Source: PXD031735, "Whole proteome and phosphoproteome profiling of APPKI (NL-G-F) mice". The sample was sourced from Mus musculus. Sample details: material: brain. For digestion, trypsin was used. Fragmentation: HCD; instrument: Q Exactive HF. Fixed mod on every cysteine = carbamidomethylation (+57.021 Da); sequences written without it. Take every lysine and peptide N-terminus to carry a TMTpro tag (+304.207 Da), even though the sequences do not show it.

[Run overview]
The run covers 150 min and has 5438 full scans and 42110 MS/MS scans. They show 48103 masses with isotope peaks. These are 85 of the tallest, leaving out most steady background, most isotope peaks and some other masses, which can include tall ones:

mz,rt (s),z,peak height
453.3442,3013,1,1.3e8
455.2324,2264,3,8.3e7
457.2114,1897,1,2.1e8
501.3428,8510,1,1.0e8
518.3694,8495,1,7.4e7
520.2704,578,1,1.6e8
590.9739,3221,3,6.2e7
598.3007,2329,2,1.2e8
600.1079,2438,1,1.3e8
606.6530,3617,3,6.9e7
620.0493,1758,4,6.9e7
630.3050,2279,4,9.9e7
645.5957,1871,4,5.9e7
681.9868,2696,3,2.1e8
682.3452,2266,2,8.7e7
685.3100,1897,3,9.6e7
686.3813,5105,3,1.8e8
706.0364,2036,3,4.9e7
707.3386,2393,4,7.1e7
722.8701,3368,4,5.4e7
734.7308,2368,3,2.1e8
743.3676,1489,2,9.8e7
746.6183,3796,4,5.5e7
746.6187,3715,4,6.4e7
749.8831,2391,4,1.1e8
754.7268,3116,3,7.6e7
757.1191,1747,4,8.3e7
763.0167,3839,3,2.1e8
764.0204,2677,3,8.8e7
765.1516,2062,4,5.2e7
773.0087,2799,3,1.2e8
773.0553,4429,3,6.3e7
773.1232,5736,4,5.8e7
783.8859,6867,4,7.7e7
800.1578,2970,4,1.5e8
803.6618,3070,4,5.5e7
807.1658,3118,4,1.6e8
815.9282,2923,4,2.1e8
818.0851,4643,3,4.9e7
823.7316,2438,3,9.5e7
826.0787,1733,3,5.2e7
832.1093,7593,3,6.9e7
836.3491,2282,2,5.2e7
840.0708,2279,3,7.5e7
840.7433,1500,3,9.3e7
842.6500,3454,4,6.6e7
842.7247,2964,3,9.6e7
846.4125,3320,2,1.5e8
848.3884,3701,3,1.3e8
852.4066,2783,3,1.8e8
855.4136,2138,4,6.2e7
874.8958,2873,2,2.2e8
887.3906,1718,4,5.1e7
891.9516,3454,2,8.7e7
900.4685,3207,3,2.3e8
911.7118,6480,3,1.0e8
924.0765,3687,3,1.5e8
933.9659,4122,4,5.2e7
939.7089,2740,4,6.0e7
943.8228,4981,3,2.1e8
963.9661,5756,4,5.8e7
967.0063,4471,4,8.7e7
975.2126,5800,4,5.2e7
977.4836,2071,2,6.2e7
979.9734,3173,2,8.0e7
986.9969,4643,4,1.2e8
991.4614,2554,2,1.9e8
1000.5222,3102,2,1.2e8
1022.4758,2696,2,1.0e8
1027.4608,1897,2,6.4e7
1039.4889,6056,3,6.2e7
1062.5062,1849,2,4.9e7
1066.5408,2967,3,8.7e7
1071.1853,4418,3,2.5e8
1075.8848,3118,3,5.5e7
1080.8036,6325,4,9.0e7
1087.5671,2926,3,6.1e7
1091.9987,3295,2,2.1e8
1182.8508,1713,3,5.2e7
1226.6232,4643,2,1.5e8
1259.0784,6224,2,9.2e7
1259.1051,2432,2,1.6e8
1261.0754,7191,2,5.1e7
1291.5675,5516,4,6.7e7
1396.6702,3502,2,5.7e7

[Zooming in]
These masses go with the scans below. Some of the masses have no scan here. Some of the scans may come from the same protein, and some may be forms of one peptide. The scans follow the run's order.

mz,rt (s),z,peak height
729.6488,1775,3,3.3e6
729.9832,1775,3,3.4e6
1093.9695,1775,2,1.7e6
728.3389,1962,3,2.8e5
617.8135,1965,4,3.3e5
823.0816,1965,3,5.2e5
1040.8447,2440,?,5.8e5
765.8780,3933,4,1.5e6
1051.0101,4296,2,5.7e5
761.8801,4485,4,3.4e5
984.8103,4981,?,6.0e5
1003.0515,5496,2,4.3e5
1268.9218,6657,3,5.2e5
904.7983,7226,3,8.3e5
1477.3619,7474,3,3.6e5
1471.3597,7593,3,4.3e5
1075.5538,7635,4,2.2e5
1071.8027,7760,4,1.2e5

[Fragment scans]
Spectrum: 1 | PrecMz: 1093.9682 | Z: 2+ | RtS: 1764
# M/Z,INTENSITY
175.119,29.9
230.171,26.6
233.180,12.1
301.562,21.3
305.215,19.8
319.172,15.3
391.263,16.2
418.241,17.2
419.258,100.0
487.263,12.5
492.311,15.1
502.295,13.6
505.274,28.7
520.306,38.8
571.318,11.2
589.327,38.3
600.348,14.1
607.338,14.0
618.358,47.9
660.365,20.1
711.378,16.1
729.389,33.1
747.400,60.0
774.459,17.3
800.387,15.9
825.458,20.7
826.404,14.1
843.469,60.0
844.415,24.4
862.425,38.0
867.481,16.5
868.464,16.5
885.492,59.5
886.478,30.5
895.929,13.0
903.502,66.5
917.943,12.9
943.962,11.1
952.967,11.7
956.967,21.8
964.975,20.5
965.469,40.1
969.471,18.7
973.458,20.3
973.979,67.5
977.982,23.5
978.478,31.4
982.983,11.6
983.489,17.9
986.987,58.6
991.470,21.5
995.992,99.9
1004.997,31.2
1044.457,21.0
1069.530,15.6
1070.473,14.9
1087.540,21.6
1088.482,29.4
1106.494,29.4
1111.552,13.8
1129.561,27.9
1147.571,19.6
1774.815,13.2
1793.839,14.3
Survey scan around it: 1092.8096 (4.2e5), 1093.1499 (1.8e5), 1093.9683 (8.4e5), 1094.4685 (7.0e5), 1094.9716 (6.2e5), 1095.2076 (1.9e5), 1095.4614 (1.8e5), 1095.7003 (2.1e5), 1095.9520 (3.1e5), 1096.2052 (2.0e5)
Assigned peaks: 175.119 -> y1, 319.172 -> y3, 418.241 -> y4, 419.258 -> b1, 520.306 -> b2, 607.338 -> b3, 487.263 -> y5-H3PO4, 600.348 -> y6-H3PO4, 885.492 -> y8-H3PO4, 1129.561 -> y10-H3PO4, 502.295 -> b2-H2O, 589.327 -> b3-H2O, 660.365 -> b4-H2O, 747.400 -> b5-H3PO4, 862.425 -> b6-H3PO4, 991.470 -> b7-H3PO4, 1106.494 -> b8-H3PO4, 391.263 -> a1, 492.311 -> a2, 305.215 -> tag ion
Hits: {"NTSAS[Phospho]DEDERLS[Phospho]VGSR": "medium", "NTS[Phospho]AS[Phospho]DEDERLSVGSR": "very low"}
Positional isomers that this scan does not fully resolve.
Source protein: Isoform 2 of Leucine-rich repeat flightless-interacting protein 1 (Lrrfip1, Q3UZ39-2) (or a close relative)

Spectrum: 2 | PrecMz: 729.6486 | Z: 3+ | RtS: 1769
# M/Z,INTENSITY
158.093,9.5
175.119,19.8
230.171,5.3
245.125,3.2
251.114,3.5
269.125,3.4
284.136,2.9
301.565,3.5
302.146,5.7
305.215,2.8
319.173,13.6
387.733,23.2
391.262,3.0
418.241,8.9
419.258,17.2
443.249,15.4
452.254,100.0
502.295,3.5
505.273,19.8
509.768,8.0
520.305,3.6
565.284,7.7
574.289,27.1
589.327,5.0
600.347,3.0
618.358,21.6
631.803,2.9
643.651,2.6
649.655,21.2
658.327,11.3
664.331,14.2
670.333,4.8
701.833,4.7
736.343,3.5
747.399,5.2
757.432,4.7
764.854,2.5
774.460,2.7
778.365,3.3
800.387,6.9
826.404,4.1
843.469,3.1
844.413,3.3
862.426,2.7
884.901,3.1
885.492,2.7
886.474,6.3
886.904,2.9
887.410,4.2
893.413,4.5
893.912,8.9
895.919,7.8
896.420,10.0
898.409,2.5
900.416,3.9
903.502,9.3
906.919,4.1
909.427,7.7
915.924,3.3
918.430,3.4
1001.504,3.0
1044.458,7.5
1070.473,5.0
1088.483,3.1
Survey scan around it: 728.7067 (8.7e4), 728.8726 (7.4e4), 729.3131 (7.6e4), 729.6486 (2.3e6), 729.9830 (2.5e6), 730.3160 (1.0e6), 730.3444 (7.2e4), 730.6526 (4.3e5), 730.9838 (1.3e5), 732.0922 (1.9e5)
Assigned peaks: 175.119 -> y1, 319.173 -> y3, 418.241 -> y4, 505.273 -> y5, 618.358 -> y6, 774.460 -> y7, 387.733 -> y7++, 903.502 -> y8, 452.254 -> y8++, 509.768 -> y9++, 574.289 -> y10++, 631.803 -> y11++, 419.258 -> b1, 520.305 -> b2, 158.093 -> y1-NH3, 245.125 -> y2-NH3, 302.146 -> y3-NH3, 600.347 -> y6-H2O, 757.432 -> y7-NH3, 885.492 -> y8-H2O, 886.474 -> y8-NH3, 443.249 -> y8-H2O++, 1001.504 -> y9-NH3, 565.284 -> y10-H2O++, 701.833 -> y13-H3PO4++, 502.295 -> b2-H2O, 589.327 -> b3-H3PO4, 391.262 -> a1, 305.215 -> tag ion
Hits: {"NTS[Phospho]AS[Phospho]DEDERLSVGSR": "high"}
Source protein: Isoform 2 of Leucine-rich repeat flightless-interacting protein 1 (Lrrfip1, Q3UZ39-2) (or a close relative)

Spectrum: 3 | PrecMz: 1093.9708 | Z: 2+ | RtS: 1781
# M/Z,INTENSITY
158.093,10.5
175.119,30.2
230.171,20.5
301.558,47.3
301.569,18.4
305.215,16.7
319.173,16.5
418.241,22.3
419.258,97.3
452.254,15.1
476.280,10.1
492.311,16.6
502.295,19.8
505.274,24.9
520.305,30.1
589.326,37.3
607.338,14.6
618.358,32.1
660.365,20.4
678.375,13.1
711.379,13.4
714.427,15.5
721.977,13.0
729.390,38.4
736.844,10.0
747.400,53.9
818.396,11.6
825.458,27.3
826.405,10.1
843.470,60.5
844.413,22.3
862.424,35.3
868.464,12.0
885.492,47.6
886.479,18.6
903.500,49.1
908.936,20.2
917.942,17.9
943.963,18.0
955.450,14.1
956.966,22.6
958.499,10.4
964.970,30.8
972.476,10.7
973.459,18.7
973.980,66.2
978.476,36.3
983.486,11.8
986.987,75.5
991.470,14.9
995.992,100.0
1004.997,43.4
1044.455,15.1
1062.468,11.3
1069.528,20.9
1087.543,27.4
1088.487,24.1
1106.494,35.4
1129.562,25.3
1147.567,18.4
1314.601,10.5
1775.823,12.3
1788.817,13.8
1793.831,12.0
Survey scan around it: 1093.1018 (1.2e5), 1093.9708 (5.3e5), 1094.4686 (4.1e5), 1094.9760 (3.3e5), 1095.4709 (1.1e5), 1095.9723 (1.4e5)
The same neutral mass as scan 2, at another charge and at about the same time. A modification may sit on another residue here, which would move the fragments between the two sites. Recurring here: scan 2's b1, b2, y1, y3 and y4.
Assigned peaks: 175.119 -> y1, 319.173 -> y3, 418.241 -> y4, 419.258 -> b1, 520.305 -> b2, 607.338 -> b3, 678.375 -> b4, 158.093 -> y1-NH3, 885.492 -> y8-H3PO4, 1129.562 -> y10-H3PO4, 502.295 -> b2-H2O, 589.326 -> b3-H2O, 660.365 -> b4-H2O, 747.400 -> b5-H3PO4, 862.424 -> b6-H3PO4, 991.470 -> b7-H3PO4, 1106.494 -> b8-H3PO4, 492.311 -> a2, 305.215 -> tag ion
Hits: {"NTSAS[Phospho]DEDERLS[Phospho]VGSR": "medium", "NTS[Phospho]AS[Phospho]DEDERLSVGSR": "very low"}
Positional isomers that this scan does not fully resolve.
Source protein: Isoform 2 of Leucine-rich repeat flightless-interacting protein 1 (Lrrfip1, Q3UZ39-2) (or a close relative)

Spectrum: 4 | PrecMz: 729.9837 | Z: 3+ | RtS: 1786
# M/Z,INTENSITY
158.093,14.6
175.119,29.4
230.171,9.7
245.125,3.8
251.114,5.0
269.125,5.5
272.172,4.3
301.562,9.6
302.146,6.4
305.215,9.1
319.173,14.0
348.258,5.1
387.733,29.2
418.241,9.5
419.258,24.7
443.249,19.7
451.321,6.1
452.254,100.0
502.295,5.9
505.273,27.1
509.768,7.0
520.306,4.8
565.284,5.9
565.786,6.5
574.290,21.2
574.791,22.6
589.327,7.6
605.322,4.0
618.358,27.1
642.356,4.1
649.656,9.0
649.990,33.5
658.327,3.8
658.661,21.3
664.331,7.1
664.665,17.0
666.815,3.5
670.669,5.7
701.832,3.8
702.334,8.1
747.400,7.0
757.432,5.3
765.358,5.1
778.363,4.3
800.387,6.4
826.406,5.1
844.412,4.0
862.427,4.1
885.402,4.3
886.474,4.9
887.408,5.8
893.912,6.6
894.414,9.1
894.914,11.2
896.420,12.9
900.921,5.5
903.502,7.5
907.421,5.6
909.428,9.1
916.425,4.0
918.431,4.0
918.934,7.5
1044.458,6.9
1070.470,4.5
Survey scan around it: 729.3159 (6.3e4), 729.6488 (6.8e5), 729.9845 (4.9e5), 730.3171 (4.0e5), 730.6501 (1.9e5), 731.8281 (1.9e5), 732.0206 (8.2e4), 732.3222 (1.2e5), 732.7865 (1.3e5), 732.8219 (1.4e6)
Assigned peaks: 175.119 -> y1, 319.173 -> y3, 418.241 -> y4, 505.273 -> y5, 618.358 -> y6, 387.733 -> y7++, 903.502 -> y8, 452.254 -> y8++, 509.768 -> y9++, 574.290 -> y10++, 419.258 -> b1, 520.306 -> b2, 158.093 -> y1-NH3, 245.125 -> y2-NH3, 302.146 -> y3-NH3, 757.432 -> y7-NH3, 886.474 -> y8-NH3, 443.249 -> y8-H2O++, 565.284 -> y10-H2O++, 701.832 -> y13-H3PO4++, 502.295 -> b2-H2O, 589.327 -> b3-H3PO4, 305.215 -> tag ion, 565.786 -> y10-H2O++ isotope, 574.791 -> y10++ isotope, 702.334 -> y13-H3PO4++ isotope
Hits: {"NTS[Phospho]AS[Phospho]DEDERLSVGSR picked at isotope +1": "fairly high"}
Source protein: Isoform 2 of Leucine-rich repeat flightless-interacting protein 1 (Lrrfip1, Q3UZ39-2) (or a close relative)

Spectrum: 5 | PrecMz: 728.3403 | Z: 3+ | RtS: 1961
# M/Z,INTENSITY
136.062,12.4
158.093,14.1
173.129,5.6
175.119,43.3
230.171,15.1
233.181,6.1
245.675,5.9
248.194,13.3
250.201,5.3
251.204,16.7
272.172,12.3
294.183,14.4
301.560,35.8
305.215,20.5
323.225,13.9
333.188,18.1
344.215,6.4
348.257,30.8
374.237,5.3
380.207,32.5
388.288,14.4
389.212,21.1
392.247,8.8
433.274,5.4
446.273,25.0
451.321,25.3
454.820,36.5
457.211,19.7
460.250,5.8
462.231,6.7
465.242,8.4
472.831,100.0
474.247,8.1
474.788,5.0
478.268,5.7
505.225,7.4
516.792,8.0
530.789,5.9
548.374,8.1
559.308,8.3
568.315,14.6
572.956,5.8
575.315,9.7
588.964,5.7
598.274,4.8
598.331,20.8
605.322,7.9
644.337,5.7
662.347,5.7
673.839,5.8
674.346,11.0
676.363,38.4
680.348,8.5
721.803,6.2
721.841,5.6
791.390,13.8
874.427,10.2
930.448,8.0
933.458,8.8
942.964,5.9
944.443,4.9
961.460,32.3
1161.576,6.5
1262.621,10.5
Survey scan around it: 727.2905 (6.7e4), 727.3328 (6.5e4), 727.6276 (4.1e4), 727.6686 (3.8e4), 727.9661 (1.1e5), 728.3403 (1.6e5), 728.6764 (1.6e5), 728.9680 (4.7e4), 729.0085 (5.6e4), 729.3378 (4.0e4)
Assigned peaks: 175.119 -> y1, 446.273 -> y4, 575.315 -> y5, 676.363 -> y6, 791.390 -> y7, 158.093 -> y1-NH3, 874.427 -> y8-CH4SO, 961.460 -> y9-CH4SO, 1161.576 -> y11-CH4SO, 1262.621 -> y12-CH4SO, 294.183 -> b3-H3PO4++, 380.207 -> b5-H3PO4++, 474.247 -> b7-H3PO4++, 530.789 -> b8-H3PO4++, 305.215 -> tag ion
Hits: {"RGS[Phospho]GDTSISM[Oxidation]DTEASIR": "medium", "RGSGDT[Phospho]SISM[Oxidation]DTEASIR": "very low", "RGSGDTS[Phospho]ISM[Oxidation]DTEASIR": "very low"}
Positional isomers that this scan does not fully resolve.
Source protein: Isoform 2 of Leucine-rich repeat flightless-interacting protein 1 (Lrrfip1, Q3UZ39-2) (or a close relative)

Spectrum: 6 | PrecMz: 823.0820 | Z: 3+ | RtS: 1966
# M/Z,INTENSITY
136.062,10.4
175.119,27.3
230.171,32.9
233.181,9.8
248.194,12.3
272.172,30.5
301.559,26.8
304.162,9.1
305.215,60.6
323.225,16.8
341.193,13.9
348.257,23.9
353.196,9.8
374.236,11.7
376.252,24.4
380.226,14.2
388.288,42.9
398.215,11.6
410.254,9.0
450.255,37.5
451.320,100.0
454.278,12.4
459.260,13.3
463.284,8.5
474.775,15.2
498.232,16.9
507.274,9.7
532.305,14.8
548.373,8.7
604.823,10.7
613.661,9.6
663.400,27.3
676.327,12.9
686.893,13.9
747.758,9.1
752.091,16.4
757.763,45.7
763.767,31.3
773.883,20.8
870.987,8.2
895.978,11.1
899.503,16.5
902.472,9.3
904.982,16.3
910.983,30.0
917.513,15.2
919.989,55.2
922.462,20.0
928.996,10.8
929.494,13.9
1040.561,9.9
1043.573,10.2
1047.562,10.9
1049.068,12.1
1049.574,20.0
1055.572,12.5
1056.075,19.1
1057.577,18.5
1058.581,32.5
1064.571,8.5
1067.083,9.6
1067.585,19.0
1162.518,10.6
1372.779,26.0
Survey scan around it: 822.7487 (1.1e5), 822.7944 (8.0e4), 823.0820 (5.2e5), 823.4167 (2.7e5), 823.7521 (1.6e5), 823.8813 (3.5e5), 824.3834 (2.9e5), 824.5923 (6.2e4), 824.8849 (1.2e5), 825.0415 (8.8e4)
Assigned peaks: 451.320 -> y1, 663.400 -> y3, 410.254 -> y4++, 474.775 -> y5++, 1372.779 -> y9, 686.893 -> y9++, 376.252 -> b1, 463.284 -> b2, 532.305 -> b3-H3PO4, 380.226 -> b5-H3PO4++, 348.257 -> a1, 498.232 -> internal ERPD, 305.215 -> tag ion
Hits: {"ASS[Phospho]ARAS[Phospho]PVVEERPDK": "high"}
Source protein: Isoform 2 of Leucine-rich repeat flightless-interacting protein 1 (Lrrfip1, Q3UZ39-2) (or a close relative)

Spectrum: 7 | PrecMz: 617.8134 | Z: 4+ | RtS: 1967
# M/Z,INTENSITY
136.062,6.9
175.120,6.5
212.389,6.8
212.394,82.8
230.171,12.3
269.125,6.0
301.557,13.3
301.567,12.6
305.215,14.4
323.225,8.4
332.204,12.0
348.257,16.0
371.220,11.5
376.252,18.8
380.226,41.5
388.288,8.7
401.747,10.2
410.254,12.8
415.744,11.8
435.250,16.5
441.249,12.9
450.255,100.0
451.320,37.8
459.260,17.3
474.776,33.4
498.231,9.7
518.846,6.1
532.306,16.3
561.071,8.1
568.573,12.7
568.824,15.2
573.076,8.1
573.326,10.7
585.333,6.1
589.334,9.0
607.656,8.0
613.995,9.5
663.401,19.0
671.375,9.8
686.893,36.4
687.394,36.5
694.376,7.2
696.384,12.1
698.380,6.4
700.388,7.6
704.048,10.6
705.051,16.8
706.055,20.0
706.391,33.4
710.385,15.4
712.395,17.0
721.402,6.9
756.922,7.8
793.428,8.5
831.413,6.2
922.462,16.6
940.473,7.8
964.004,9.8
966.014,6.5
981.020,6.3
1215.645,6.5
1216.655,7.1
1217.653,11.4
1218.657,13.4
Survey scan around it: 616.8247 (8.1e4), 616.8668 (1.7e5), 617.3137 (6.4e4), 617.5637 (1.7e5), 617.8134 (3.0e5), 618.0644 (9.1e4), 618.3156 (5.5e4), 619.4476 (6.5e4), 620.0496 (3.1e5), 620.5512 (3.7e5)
Assigned peaks: 451.320 -> y1, 663.401 -> y3, 332.204 -> y3++, 410.254 -> y4++, 474.776 -> y5++, 686.893 -> y9++, 376.252 -> b1, 721.402 -> y10-H3PO4++, 756.922 -> y11-H3PO4++, 532.306 -> b3-H3PO4, 380.226 -> b5-H3PO4++, 415.744 -> b6-H3PO4++, 348.257 -> a1, 498.231 -> internal ERPD, 710.385 -> internal PVVEER, 305.215 -> tag ion, 687.394 -> y9++ isotope
Hits: {"ASS[Phospho]ARAS[Phospho]PVVEERPDK picked at isotope +1": "low", "AS[Phospho]SARAS[Phospho]PVVEERPDK picked at isotope +1": "very low"}
Positional isomers that this scan does not fully resolve.
Source protein: Isoform 2 of Leucine-rich repeat flightless-interacting protein 1 (Lrrfip1, Q3UZ39-2) (or a close relative), if the peptide is right

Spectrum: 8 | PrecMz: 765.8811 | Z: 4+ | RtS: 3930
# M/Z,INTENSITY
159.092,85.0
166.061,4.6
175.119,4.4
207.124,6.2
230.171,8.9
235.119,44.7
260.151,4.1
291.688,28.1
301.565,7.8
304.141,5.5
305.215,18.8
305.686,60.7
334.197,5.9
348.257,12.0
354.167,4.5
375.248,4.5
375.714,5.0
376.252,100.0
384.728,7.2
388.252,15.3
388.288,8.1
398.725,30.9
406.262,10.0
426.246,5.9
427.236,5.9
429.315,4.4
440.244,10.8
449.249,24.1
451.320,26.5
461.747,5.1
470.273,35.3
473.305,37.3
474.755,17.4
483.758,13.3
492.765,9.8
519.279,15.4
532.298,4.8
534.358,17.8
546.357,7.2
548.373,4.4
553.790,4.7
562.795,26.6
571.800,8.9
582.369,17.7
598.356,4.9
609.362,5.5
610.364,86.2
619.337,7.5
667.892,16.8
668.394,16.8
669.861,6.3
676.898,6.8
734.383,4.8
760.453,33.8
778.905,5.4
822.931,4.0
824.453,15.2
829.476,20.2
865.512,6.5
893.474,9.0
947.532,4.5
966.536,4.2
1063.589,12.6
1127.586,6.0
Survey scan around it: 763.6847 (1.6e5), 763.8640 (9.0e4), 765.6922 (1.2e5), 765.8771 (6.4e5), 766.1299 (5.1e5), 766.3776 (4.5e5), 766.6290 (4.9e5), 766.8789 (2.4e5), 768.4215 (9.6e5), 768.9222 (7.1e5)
Assigned peaks: 451.320 -> y1, 598.356 -> y2, 824.453 -> y4, 376.252 -> b1, 473.305 -> b2, 610.364 -> b3, 305.686 -> b3++, 398.725 -> b4++, 449.249 -> b5++, 534.358 -> y2-CH4SO, 760.453 -> y4-CH4SO, 893.474 -> y5-H2O, 1127.586 -> y7-H2O, 440.244 -> b5-H2O++, 483.758 -> b6-H3PO4++, 519.279 -> b7-H3PO4++, 562.795 -> b8-H3PO4++, 619.337 -> b9-H3PO4++, 669.861 -> b10-H3PO4++, 734.383 -> b11-H3PO4++, 348.257 -> a1, 582.369 -> a3, 207.124 -> internal PH-CO, 235.119 -> internal PH, 159.092 -> W immonium, 305.215 -> tag ion
Hits: {"APHWTS[Phospho]ASLTEAAAHPHSPEM[Oxidation]K": "low", "APHWT[Phospho]SASLTEAAAHPHSPEM[Oxidation]K": "very low", "APHWTSASLTEAAAHPHS[Phospho]PEM[Oxidation]K": "very low", "APHWTSAS[Phospho]LTEAAAHPHSPEM[Oxidation]K": "very low"}
Positional isomers that this scan does not fully resolve.
Source protein: Microtubule-associated protein 2 (Map2, P20357)

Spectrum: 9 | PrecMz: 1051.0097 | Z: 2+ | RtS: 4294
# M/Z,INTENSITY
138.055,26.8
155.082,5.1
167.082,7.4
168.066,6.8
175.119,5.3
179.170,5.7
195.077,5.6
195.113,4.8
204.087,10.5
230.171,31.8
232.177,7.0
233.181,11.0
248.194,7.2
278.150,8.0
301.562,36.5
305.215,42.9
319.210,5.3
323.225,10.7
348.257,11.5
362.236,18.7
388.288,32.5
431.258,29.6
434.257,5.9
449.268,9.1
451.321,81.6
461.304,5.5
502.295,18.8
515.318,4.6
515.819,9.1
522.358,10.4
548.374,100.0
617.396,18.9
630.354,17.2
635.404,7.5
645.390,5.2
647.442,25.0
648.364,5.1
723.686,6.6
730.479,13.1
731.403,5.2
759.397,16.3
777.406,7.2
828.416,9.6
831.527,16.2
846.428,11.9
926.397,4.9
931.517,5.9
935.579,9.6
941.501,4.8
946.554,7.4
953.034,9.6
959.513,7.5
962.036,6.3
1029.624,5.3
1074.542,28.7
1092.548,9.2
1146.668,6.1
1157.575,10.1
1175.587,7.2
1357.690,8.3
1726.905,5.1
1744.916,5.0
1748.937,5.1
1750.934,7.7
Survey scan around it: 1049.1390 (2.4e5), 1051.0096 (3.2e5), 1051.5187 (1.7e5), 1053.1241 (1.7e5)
Assigned peaks: 451.321 -> y1, 548.374 -> y2, 362.236 -> b1, 617.396 -> y3-H3PO4, 730.479 -> y4-H3PO4, 831.527 -> y5-H3PO4, 946.554 -> y6-H3PO4, 1146.668 -> y8-H3PO4, 431.258 -> b2-H3PO4, 502.295 -> b3-H3PO4, 630.354 -> b4-H3PO4, 759.397 -> b5-H3PO4, 846.428 -> b6-H3PO4, 926.397 -> b6-H2O, 959.513 -> b7-H3PO4, 1074.542 -> b8-H3PO4, 1175.587 -> b9-H3PO4, 305.215 -> tag ion
Hits: {"GS[Phospho]AQESLDTIS[Phospho]PK": "fairly high"}
Source protein: Microtubule-associated protein 2 (Map2, P20357)

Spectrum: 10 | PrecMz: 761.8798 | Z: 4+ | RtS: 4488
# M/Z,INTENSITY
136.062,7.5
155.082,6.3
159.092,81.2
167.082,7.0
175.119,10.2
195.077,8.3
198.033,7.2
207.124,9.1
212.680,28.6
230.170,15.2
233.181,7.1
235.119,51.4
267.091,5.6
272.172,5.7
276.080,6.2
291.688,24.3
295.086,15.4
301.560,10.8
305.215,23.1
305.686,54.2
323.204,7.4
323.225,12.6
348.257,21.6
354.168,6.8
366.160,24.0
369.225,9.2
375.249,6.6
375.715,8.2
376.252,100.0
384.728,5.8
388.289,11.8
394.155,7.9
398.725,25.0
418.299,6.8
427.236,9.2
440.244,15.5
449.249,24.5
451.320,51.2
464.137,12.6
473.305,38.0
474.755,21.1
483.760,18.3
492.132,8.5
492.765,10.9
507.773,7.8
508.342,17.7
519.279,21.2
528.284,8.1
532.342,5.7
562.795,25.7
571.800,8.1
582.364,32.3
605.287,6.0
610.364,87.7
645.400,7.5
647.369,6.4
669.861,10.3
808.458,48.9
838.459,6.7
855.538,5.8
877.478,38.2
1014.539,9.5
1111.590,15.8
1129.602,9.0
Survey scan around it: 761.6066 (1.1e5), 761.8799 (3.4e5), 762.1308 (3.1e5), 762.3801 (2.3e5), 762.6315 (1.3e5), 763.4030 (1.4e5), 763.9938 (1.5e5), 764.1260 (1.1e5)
Assigned peaks: 451.320 -> y1, 582.364 -> y2, 808.458 -> y4, 605.287 -> y7++, 376.252 -> b1, 473.305 -> b2, 610.364 -> b3, 305.686 -> b3++, 398.725 -> b4++, 449.249 -> b5++, 492.765 -> b6++, 528.284 -> b7++, 571.800 -> b8++, 877.478 -> y5-H3PO4, 1014.539 -> y6-H3PO4, 507.773 -> y6-H3PO4++, 1111.590 -> y7-H3PO4, 440.244 -> b5-H2O++, 483.760 -> b6-H2O++, 519.279 -> b7-H2O++, 562.795 -> b8-H2O++, 669.861 -> b10-H2O++, 348.257 -> a1, 207.124 -> internal PH-CO, 235.119 -> internal PH, 159.092 -> W immonium, 305.215 -> tag ion
Hits: {"APHWTSASLTEAAAHPHS[Phospho]PEMK": "high"}
Source protein: Microtubule-associated protein 2 (Map2, P20357)

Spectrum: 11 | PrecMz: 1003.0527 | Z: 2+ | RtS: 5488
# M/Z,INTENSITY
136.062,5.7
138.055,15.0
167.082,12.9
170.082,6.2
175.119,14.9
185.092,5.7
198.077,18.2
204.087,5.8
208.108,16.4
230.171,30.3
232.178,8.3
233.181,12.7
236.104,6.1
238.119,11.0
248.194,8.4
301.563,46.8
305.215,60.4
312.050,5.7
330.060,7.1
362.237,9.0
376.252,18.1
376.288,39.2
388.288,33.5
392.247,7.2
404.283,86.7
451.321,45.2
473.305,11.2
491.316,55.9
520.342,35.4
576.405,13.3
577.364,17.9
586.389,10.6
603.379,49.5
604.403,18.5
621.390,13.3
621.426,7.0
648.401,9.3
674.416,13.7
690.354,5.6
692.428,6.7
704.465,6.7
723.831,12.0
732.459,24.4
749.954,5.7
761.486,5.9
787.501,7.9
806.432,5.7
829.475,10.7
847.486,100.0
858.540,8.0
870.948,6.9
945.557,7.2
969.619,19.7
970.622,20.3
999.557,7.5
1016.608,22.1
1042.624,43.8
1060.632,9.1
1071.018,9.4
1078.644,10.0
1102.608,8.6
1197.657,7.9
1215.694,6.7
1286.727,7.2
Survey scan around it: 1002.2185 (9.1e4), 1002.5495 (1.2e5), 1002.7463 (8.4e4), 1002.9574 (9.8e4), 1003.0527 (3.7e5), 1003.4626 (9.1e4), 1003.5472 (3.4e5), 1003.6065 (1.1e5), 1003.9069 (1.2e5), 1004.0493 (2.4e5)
Assigned peaks: 451.321 -> y1, 404.283 -> b1, 491.316 -> b2, 604.403 -> b3, 732.459 -> b4, 847.486 -> b5, 1102.608 -> b8, 1215.694 -> b9, 1286.727 -> b10, 520.342 -> y2-H3PO4, 621.390 -> y3-H3PO4, 692.428 -> y4-H3PO4, 1060.632 -> y8-H3PO4, 473.305 -> b2-H2O, 586.389 -> b3-H2O, 829.475 -> b5-H2O, 376.288 -> a1, 576.405 -> a3, 704.465 -> a4, 167.082 -> internal PS-H2O, 185.092 -> internal PS, 305.215 -> tag ion
Hits: {"VSLQDPSALATS[Phospho]K": "high"}
Source protein: Microtubule-associated protein 2 (Map2, P20357)

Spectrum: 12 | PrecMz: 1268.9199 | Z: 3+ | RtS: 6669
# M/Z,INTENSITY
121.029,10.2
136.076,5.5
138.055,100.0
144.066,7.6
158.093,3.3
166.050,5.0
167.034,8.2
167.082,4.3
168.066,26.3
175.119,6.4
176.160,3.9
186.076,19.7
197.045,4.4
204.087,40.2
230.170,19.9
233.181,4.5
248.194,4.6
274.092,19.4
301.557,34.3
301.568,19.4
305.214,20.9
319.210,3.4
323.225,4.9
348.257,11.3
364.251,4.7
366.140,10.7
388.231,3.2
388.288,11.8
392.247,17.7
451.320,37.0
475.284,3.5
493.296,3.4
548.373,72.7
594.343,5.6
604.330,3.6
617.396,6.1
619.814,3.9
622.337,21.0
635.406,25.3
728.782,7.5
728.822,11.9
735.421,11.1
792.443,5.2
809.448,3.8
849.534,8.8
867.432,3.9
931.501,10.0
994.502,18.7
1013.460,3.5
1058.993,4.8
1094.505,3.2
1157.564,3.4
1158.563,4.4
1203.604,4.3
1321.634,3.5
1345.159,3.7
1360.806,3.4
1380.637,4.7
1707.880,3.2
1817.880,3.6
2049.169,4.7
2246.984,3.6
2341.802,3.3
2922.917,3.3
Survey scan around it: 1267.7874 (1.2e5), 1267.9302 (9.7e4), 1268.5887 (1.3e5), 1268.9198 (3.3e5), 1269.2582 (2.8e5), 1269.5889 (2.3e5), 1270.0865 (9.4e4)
Assigned peaks: 451.320 -> y1, 548.373 -> y2, 635.406 -> y3, 849.534 -> y5, 392.247 -> b1, 493.296 -> b2, 622.337 -> b3, 735.421 -> b4, 792.443 -> b5, 994.502 -> b7, 1157.564 -> b8, 617.396 -> y3-H2O, 931.501 -> y15-H3PO4++, 475.284 -> b2-H2O, 604.330 -> b3-H2O, 364.251 -> a1, 594.343 -> a3, 136.076 -> Y immonium, 305.214 -> tag ion, 1158.563 -> b8 isotope
Hits: {"STELGSDYY[Phospho]ELSDSRGSAQES[Phospho]LDTISPK picked at isotope +1": "very low", "STELGSDYY[Phospho]ELSDSRGS[Phospho]AQESLDTISPK picked at isotope +1": "very low", "STELGSDYYELS[Phospho]DSRGSAQES[Phospho]LDTISPK picked at isotope +1": "very low", "STELGSDYY[Phospho]ELSDS[Phospho]RGSAQESLDTISPK picked at isotope +1": "very low"}
Positional isomers that this scan does not fully resolve.
Source protein: Microtubule-associated protein 2 (Map2, P20357), if the peptide is right

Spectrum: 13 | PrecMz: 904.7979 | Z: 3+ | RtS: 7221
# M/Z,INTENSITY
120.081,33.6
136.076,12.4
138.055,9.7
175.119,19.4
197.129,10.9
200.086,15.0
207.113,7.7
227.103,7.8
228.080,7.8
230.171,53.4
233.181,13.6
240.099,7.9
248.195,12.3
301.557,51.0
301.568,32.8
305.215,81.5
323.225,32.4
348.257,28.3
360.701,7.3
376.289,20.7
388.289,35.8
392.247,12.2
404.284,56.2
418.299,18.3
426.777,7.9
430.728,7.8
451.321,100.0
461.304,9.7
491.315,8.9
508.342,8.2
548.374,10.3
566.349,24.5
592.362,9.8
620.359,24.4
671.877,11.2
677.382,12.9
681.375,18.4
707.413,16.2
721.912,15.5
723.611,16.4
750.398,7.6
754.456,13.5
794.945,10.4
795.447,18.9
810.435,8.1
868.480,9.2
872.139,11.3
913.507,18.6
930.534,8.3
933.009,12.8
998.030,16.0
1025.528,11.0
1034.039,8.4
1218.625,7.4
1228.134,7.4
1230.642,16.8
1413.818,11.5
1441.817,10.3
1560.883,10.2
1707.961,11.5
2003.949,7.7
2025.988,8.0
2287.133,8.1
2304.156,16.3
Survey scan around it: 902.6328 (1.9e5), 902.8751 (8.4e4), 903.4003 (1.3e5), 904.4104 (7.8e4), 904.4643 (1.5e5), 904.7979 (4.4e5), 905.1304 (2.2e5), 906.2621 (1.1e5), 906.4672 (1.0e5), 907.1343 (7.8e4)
Assigned peaks: 451.321 -> y1, 566.349 -> y2, 681.375 -> y3, 404.284 -> b1, 491.315 -> b2, 620.359 -> b3, 677.382 -> b4, 930.534 -> b6, 671.877 -> b10++, 1441.817 -> b11, 794.945 -> b12++, 868.480 -> b13++, 750.398 -> y4-H3PO4, 1025.528 -> y6-H3PO4, 913.507 -> b6-NH3, 376.289 -> a1, 592.362 -> a3, 1413.818 -> a11, 120.081 -> F immonium, 305.215 -> tag ion, 795.447 -> b12++ isotope
Hits: {"VSEGPRPFAPVFFQS[Phospho]DDK picked at isotope +1": "high"}
Source protein: Microtubule-associated protein 2 (Map2, P20357)

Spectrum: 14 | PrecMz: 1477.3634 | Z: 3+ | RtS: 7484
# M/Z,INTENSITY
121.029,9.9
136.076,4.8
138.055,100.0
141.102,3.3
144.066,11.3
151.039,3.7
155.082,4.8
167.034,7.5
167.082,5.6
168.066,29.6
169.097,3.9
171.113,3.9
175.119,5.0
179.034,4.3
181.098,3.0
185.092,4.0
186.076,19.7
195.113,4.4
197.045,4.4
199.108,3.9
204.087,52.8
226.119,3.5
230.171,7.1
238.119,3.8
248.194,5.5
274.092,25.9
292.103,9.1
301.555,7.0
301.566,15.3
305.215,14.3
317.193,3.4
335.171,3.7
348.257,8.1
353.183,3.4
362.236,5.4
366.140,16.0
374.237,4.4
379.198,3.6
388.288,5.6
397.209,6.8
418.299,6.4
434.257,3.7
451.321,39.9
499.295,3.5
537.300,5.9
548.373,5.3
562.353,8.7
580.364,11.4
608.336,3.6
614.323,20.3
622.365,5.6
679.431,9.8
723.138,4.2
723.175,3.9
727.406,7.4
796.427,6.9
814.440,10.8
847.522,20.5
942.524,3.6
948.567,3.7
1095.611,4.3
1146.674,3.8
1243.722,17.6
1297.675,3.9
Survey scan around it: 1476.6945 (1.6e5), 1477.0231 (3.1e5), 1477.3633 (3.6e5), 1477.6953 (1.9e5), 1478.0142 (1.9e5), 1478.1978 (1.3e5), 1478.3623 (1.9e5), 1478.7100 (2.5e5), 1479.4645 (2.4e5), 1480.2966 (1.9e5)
Assigned peaks: 451.321 -> y1, 580.364 -> y2, 679.431 -> y3, 847.522 -> y5, 948.567 -> y6, 1146.674 -> y8, 1243.722 -> y9, 622.365 -> y9++, 362.236 -> b1, 499.295 -> b2, 614.323 -> b3, 727.406 -> b4, 814.440 -> b5, 1095.611 -> b8, 1297.675 -> b10, 562.353 -> y2-H2O, 796.427 -> b5-H2O, 397.209 -> internal PPTT, 136.076 -> Y immonium, 305.215 -> tag ion
Hits: {"GHDLSPLASDILTNTS[Phospho]GS[Phospho]M[Oxidation]DEGDDYLPPTTPAVEK picked at isotope +2": "very low", "GHDLSPLASDILTNTS[Phospho]GSM[Oxidation]DEGDDY[Phospho]LPPTTPAVEK picked at isotope +2": "very low", "GHDLSPLASDILTNTSGS[Phospho]M[Oxidation]DEGDDY[Phospho]LPPTTPAVEK picked at isotope +2": "very low", "GHDLSPLASDILT[Phospho]NTS[Phospho]GSM[Oxidation]DEGDDYLPPTTPAVEK picked at isotope +2": "very low"}
Positional isomers that this scan does not fully resolve.
Source protein: Microtubule-associated protein 2 (Map2, P20357), if the peptide is right

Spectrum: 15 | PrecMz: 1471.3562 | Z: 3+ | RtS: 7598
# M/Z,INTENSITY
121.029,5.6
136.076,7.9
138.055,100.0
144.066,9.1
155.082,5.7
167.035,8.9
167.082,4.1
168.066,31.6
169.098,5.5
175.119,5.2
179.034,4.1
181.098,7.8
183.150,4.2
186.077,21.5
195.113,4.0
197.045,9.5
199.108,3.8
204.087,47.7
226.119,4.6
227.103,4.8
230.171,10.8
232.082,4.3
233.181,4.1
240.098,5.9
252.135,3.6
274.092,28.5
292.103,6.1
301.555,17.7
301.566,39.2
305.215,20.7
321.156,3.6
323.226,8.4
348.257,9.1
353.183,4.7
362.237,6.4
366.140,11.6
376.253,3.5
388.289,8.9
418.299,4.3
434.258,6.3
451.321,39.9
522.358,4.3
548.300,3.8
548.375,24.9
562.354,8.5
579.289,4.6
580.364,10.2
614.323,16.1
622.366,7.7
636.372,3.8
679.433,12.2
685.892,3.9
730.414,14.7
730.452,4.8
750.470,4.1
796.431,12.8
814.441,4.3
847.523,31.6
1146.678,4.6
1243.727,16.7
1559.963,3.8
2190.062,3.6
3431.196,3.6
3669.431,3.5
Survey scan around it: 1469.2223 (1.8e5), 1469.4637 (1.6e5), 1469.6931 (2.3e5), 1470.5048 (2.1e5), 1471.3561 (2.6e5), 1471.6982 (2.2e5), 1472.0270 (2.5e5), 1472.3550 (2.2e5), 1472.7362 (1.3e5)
Assigned peaks: 451.321 -> y1, 580.364 -> y2, 679.433 -> y3, 750.470 -> y4, 847.523 -> y5, 1146.678 -> y8, 1243.727 -> y9, 622.366 -> y9++, 362.237 -> b1, 614.323 -> b3, 814.441 -> b5, 562.354 -> y2-H2O, 796.431 -> b5-H2O, 136.076 -> Y immonium, 305.215 -> tag ion
Hits: {"GHDLSPLAS[Phospho]DILTNTS[Phospho]GSMDEGDDYLPPTTPAVEK": "very low", "GHDLSPLAS[Phospho]DILTNTSGS[Phospho]MDEGDDYLPPTTPAVEK": "very low", "GHDLSPLASDILTNTS[Phospho]GS[Phospho]MDEGDDYLPPTTPAVEK": "very low", "GHDLSPLASDILTNTSGS[Phospho]MDEGDDY[Phospho]LPPTTPAVEK": "very low"}
Positional isomers that this scan does not fully resolve.
Source protein: Microtubule-associated protein 2 (Map2, P20357), if the peptide is right

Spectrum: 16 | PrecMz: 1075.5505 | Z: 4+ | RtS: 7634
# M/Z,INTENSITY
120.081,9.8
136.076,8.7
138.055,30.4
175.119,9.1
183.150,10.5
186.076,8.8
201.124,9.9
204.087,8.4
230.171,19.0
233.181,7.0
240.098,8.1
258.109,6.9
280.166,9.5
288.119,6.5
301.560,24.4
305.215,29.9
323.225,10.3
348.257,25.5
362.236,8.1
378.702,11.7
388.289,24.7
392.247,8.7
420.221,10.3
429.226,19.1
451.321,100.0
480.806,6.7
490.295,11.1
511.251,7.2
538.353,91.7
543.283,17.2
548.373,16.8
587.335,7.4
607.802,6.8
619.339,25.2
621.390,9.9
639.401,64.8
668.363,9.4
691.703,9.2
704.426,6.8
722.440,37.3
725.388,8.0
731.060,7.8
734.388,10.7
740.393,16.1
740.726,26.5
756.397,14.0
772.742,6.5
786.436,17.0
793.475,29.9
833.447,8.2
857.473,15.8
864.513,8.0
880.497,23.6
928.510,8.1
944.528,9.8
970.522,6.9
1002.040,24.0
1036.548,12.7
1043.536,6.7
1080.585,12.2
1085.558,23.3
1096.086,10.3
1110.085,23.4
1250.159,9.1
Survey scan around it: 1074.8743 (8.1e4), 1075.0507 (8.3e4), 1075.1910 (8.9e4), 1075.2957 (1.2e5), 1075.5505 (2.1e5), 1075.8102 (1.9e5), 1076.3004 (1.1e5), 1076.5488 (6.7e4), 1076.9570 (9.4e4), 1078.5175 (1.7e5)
Assigned peaks: 451.321 -> y1, 538.353 -> y2, 639.401 -> y3, 786.436 -> y4, 857.473 -> y5, 928.510 -> y6, 1043.536 -> y7, 362.236 -> b1, 490.295 -> b2, 619.339 -> b3, 756.397 -> b4, 378.702 -> b4++, 429.226 -> b5++, 970.522 -> b6, 1085.558 -> b7, 543.283 -> b7++, 607.802 -> b8++, 880.497 -> b10++, 587.335 -> b10+++, 944.528 -> b11++, 1002.040 -> b12++, 668.363 -> b12+++, 621.390 -> y3-H2O, 722.440 -> y4-CH4SO, 793.475 -> y5-CH4SO, 864.513 -> y6-CH4SO, 1080.585 -> y8-CH4SO, 420.221 -> b5-H2O++, 1036.548 -> b13-H3PO4++, 1110.085 -> b14-H3PO4++, 201.124 -> internal IS, 240.098 -> internal QE-H2O, 258.109 -> internal QE, 288.119 -> internal TDA, 120.081 -> F immonium, 305.215 -> tag ion
Hits: {"GQEHTIDELKQDS[Phospho]FPISLEQAVTDAAM[Oxidation]TSK picked at isotope +1": "fairly high", "GQEHTIDELKQDSFPIS[Phospho]LEQAVTDAAM[Oxidation]TSK picked at isotope +1": "very low"}
Positional isomers that this scan does not fully resolve.
Source protein: Microtubule-associated protein 2 (Map2, P20357)

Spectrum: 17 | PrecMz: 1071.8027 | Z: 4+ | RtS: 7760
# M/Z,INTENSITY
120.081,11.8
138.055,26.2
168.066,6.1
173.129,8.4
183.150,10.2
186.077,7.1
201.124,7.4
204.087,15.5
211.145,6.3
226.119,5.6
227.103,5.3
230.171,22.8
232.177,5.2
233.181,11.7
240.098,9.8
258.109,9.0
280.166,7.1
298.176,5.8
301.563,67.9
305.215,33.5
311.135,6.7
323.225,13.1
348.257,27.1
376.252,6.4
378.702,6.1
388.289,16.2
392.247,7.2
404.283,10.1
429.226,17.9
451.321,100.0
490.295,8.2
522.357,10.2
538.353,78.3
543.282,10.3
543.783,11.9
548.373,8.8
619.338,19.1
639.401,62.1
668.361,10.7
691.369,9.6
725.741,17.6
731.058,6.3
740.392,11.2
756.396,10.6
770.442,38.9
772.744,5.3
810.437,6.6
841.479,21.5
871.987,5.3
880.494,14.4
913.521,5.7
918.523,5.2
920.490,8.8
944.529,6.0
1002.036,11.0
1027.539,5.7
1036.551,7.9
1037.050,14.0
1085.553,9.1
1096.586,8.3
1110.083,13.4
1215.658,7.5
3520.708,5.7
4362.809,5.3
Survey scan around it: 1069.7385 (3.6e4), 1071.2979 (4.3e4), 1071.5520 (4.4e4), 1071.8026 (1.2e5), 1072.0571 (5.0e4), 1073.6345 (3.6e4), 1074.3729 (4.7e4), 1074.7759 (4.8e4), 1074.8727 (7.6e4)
Assigned peaks: 451.321 -> y1, 538.353 -> y2, 639.401 -> y3, 770.442 -> y4, 841.479 -> y5, 1027.539 -> y7, 490.295 -> b2, 619.338 -> b3, 756.396 -> b4, 378.702 -> b4++, 429.226 -> b5++, 1085.553 -> b7, 543.282 -> b7++, 880.494 -> b10++, 944.529 -> b11++, 1002.036 -> b12++, 668.361 -> b12+++, 871.987 -> b10-NH3++, 1036.551 -> b13-H3PO4++, 1110.083 -> b14-H3PO4++, 173.129 -> internal IS-CO, 183.150 -> internal PI-CO, 201.124 -> internal IS, 211.145 -> internal PI, 240.098 -> internal QE-H2O, 258.109 -> internal QE, 280.166 -> internal PIS-H2O, 298.176 -> internal PIS, 120.081 -> F immonium, 305.215 -> tag ion, 543.783 -> b7++ isotope, 1037.050 -> b13-H3PO4++ isotope
Hits: {"GQEHTIDELKQDS[Phospho]FPISLEQAVTDAAMTSK picked at isotope +2": "fairly high"}
Source protein: Microtubule-associated protein 2 (Map2, P20357)

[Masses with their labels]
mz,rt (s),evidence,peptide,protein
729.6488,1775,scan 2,NTS[Phospho]AS[Phospho]DEDERLSVGSR,Lrrfip1 (or a close relative)
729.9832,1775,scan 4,NTS[Phospho]AS[Phospho]DEDERLSVGSR picked at isotope +1,Lrrfip1 (or a close relative)
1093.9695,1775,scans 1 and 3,NTSAS[Phospho]DEDERLS[Phospho]VGSR (site uncertain),Lrrfip1 (or a close relative)
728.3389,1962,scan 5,RGS[Phospho]GDTSISM[Oxidation]DTEASIR (site uncertain),Lrrfip1 (or a close relative)
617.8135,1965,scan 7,ASS[Phospho]ARAS[Phospho]PVVEERPDK picked at isotope +1 (only a guess),"Lrrfip1 (or a close relative), if the peptide is right"
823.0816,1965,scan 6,ASS[Phospho]ARAS[Phospho]PVVEERPDK,Lrrfip1 (or a close relative)
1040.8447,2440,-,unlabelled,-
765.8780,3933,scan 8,APHWTS[Phospho]ASLTEAAAHPHSPEM[Oxidation]K (site uncertain),Map2
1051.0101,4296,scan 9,GS[Phospho]AQESLDTIS[Phospho]PK,Map2
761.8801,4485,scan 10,APHWTSASLTEAAAHPHS[Phospho]PEMK,Map2
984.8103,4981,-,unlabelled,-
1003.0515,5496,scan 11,VSLQDPSALATS[Phospho]K,Map2
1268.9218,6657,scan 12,STELGSDYY[Phospho]ELSDSRGSAQES[Phospho]LDTISPK picked at isotope +1 (only a guess),"Map2, if the peptide is right"
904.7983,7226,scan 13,VSEGPRPFAPVFFQS[Phospho]DDK picked at isotope +1,Map2
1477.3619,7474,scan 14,GHDLSPLASDILTNTS[Phospho]GS[Phospho]M[Oxidation]DEGDDYLPPTTPAVEK picked at isotope +2 (only a guess),"Map2, if the peptide is right"
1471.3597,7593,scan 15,GHDLSPLAS[Phospho]DILTNTS[Phospho]GSMDEGDDYLPPTTPAVEK (only a guess),"Map2, if the peptide is right"
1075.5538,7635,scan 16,GQEHTIDELKQDS[Phospho]FPISLEQAVTDAAM[Oxidation]TSK picked at isotope +1 (site uncertain),Map2
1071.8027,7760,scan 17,GQEHTIDELKQDS[Phospho]FPISLEQAVTDAAMTSK picked at isotope +2,Map2

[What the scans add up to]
- Scans 1, 2, 3, 4, 5 and 6: 3 peptides of Isoform 2 of Leucine-rich repeat flightless-interacting protein 1 (Lrrfip1, Q3UZ39-2). These scans cover residues 86-101, 191-206 and 234-250 of its 628 residues. Each could also come from a close relative. Scan 7 may belong here too.
- Scans 8, 9, 10, 11, 13, 16 and 17: 5 peptides of Microtubule-associated protein 2 (Map2, P20357). These scans cover residues 11-32, 332-362, 484-513 and 598-610 of its 1828 residues. Scans 12, 14 and 15 may belong here too.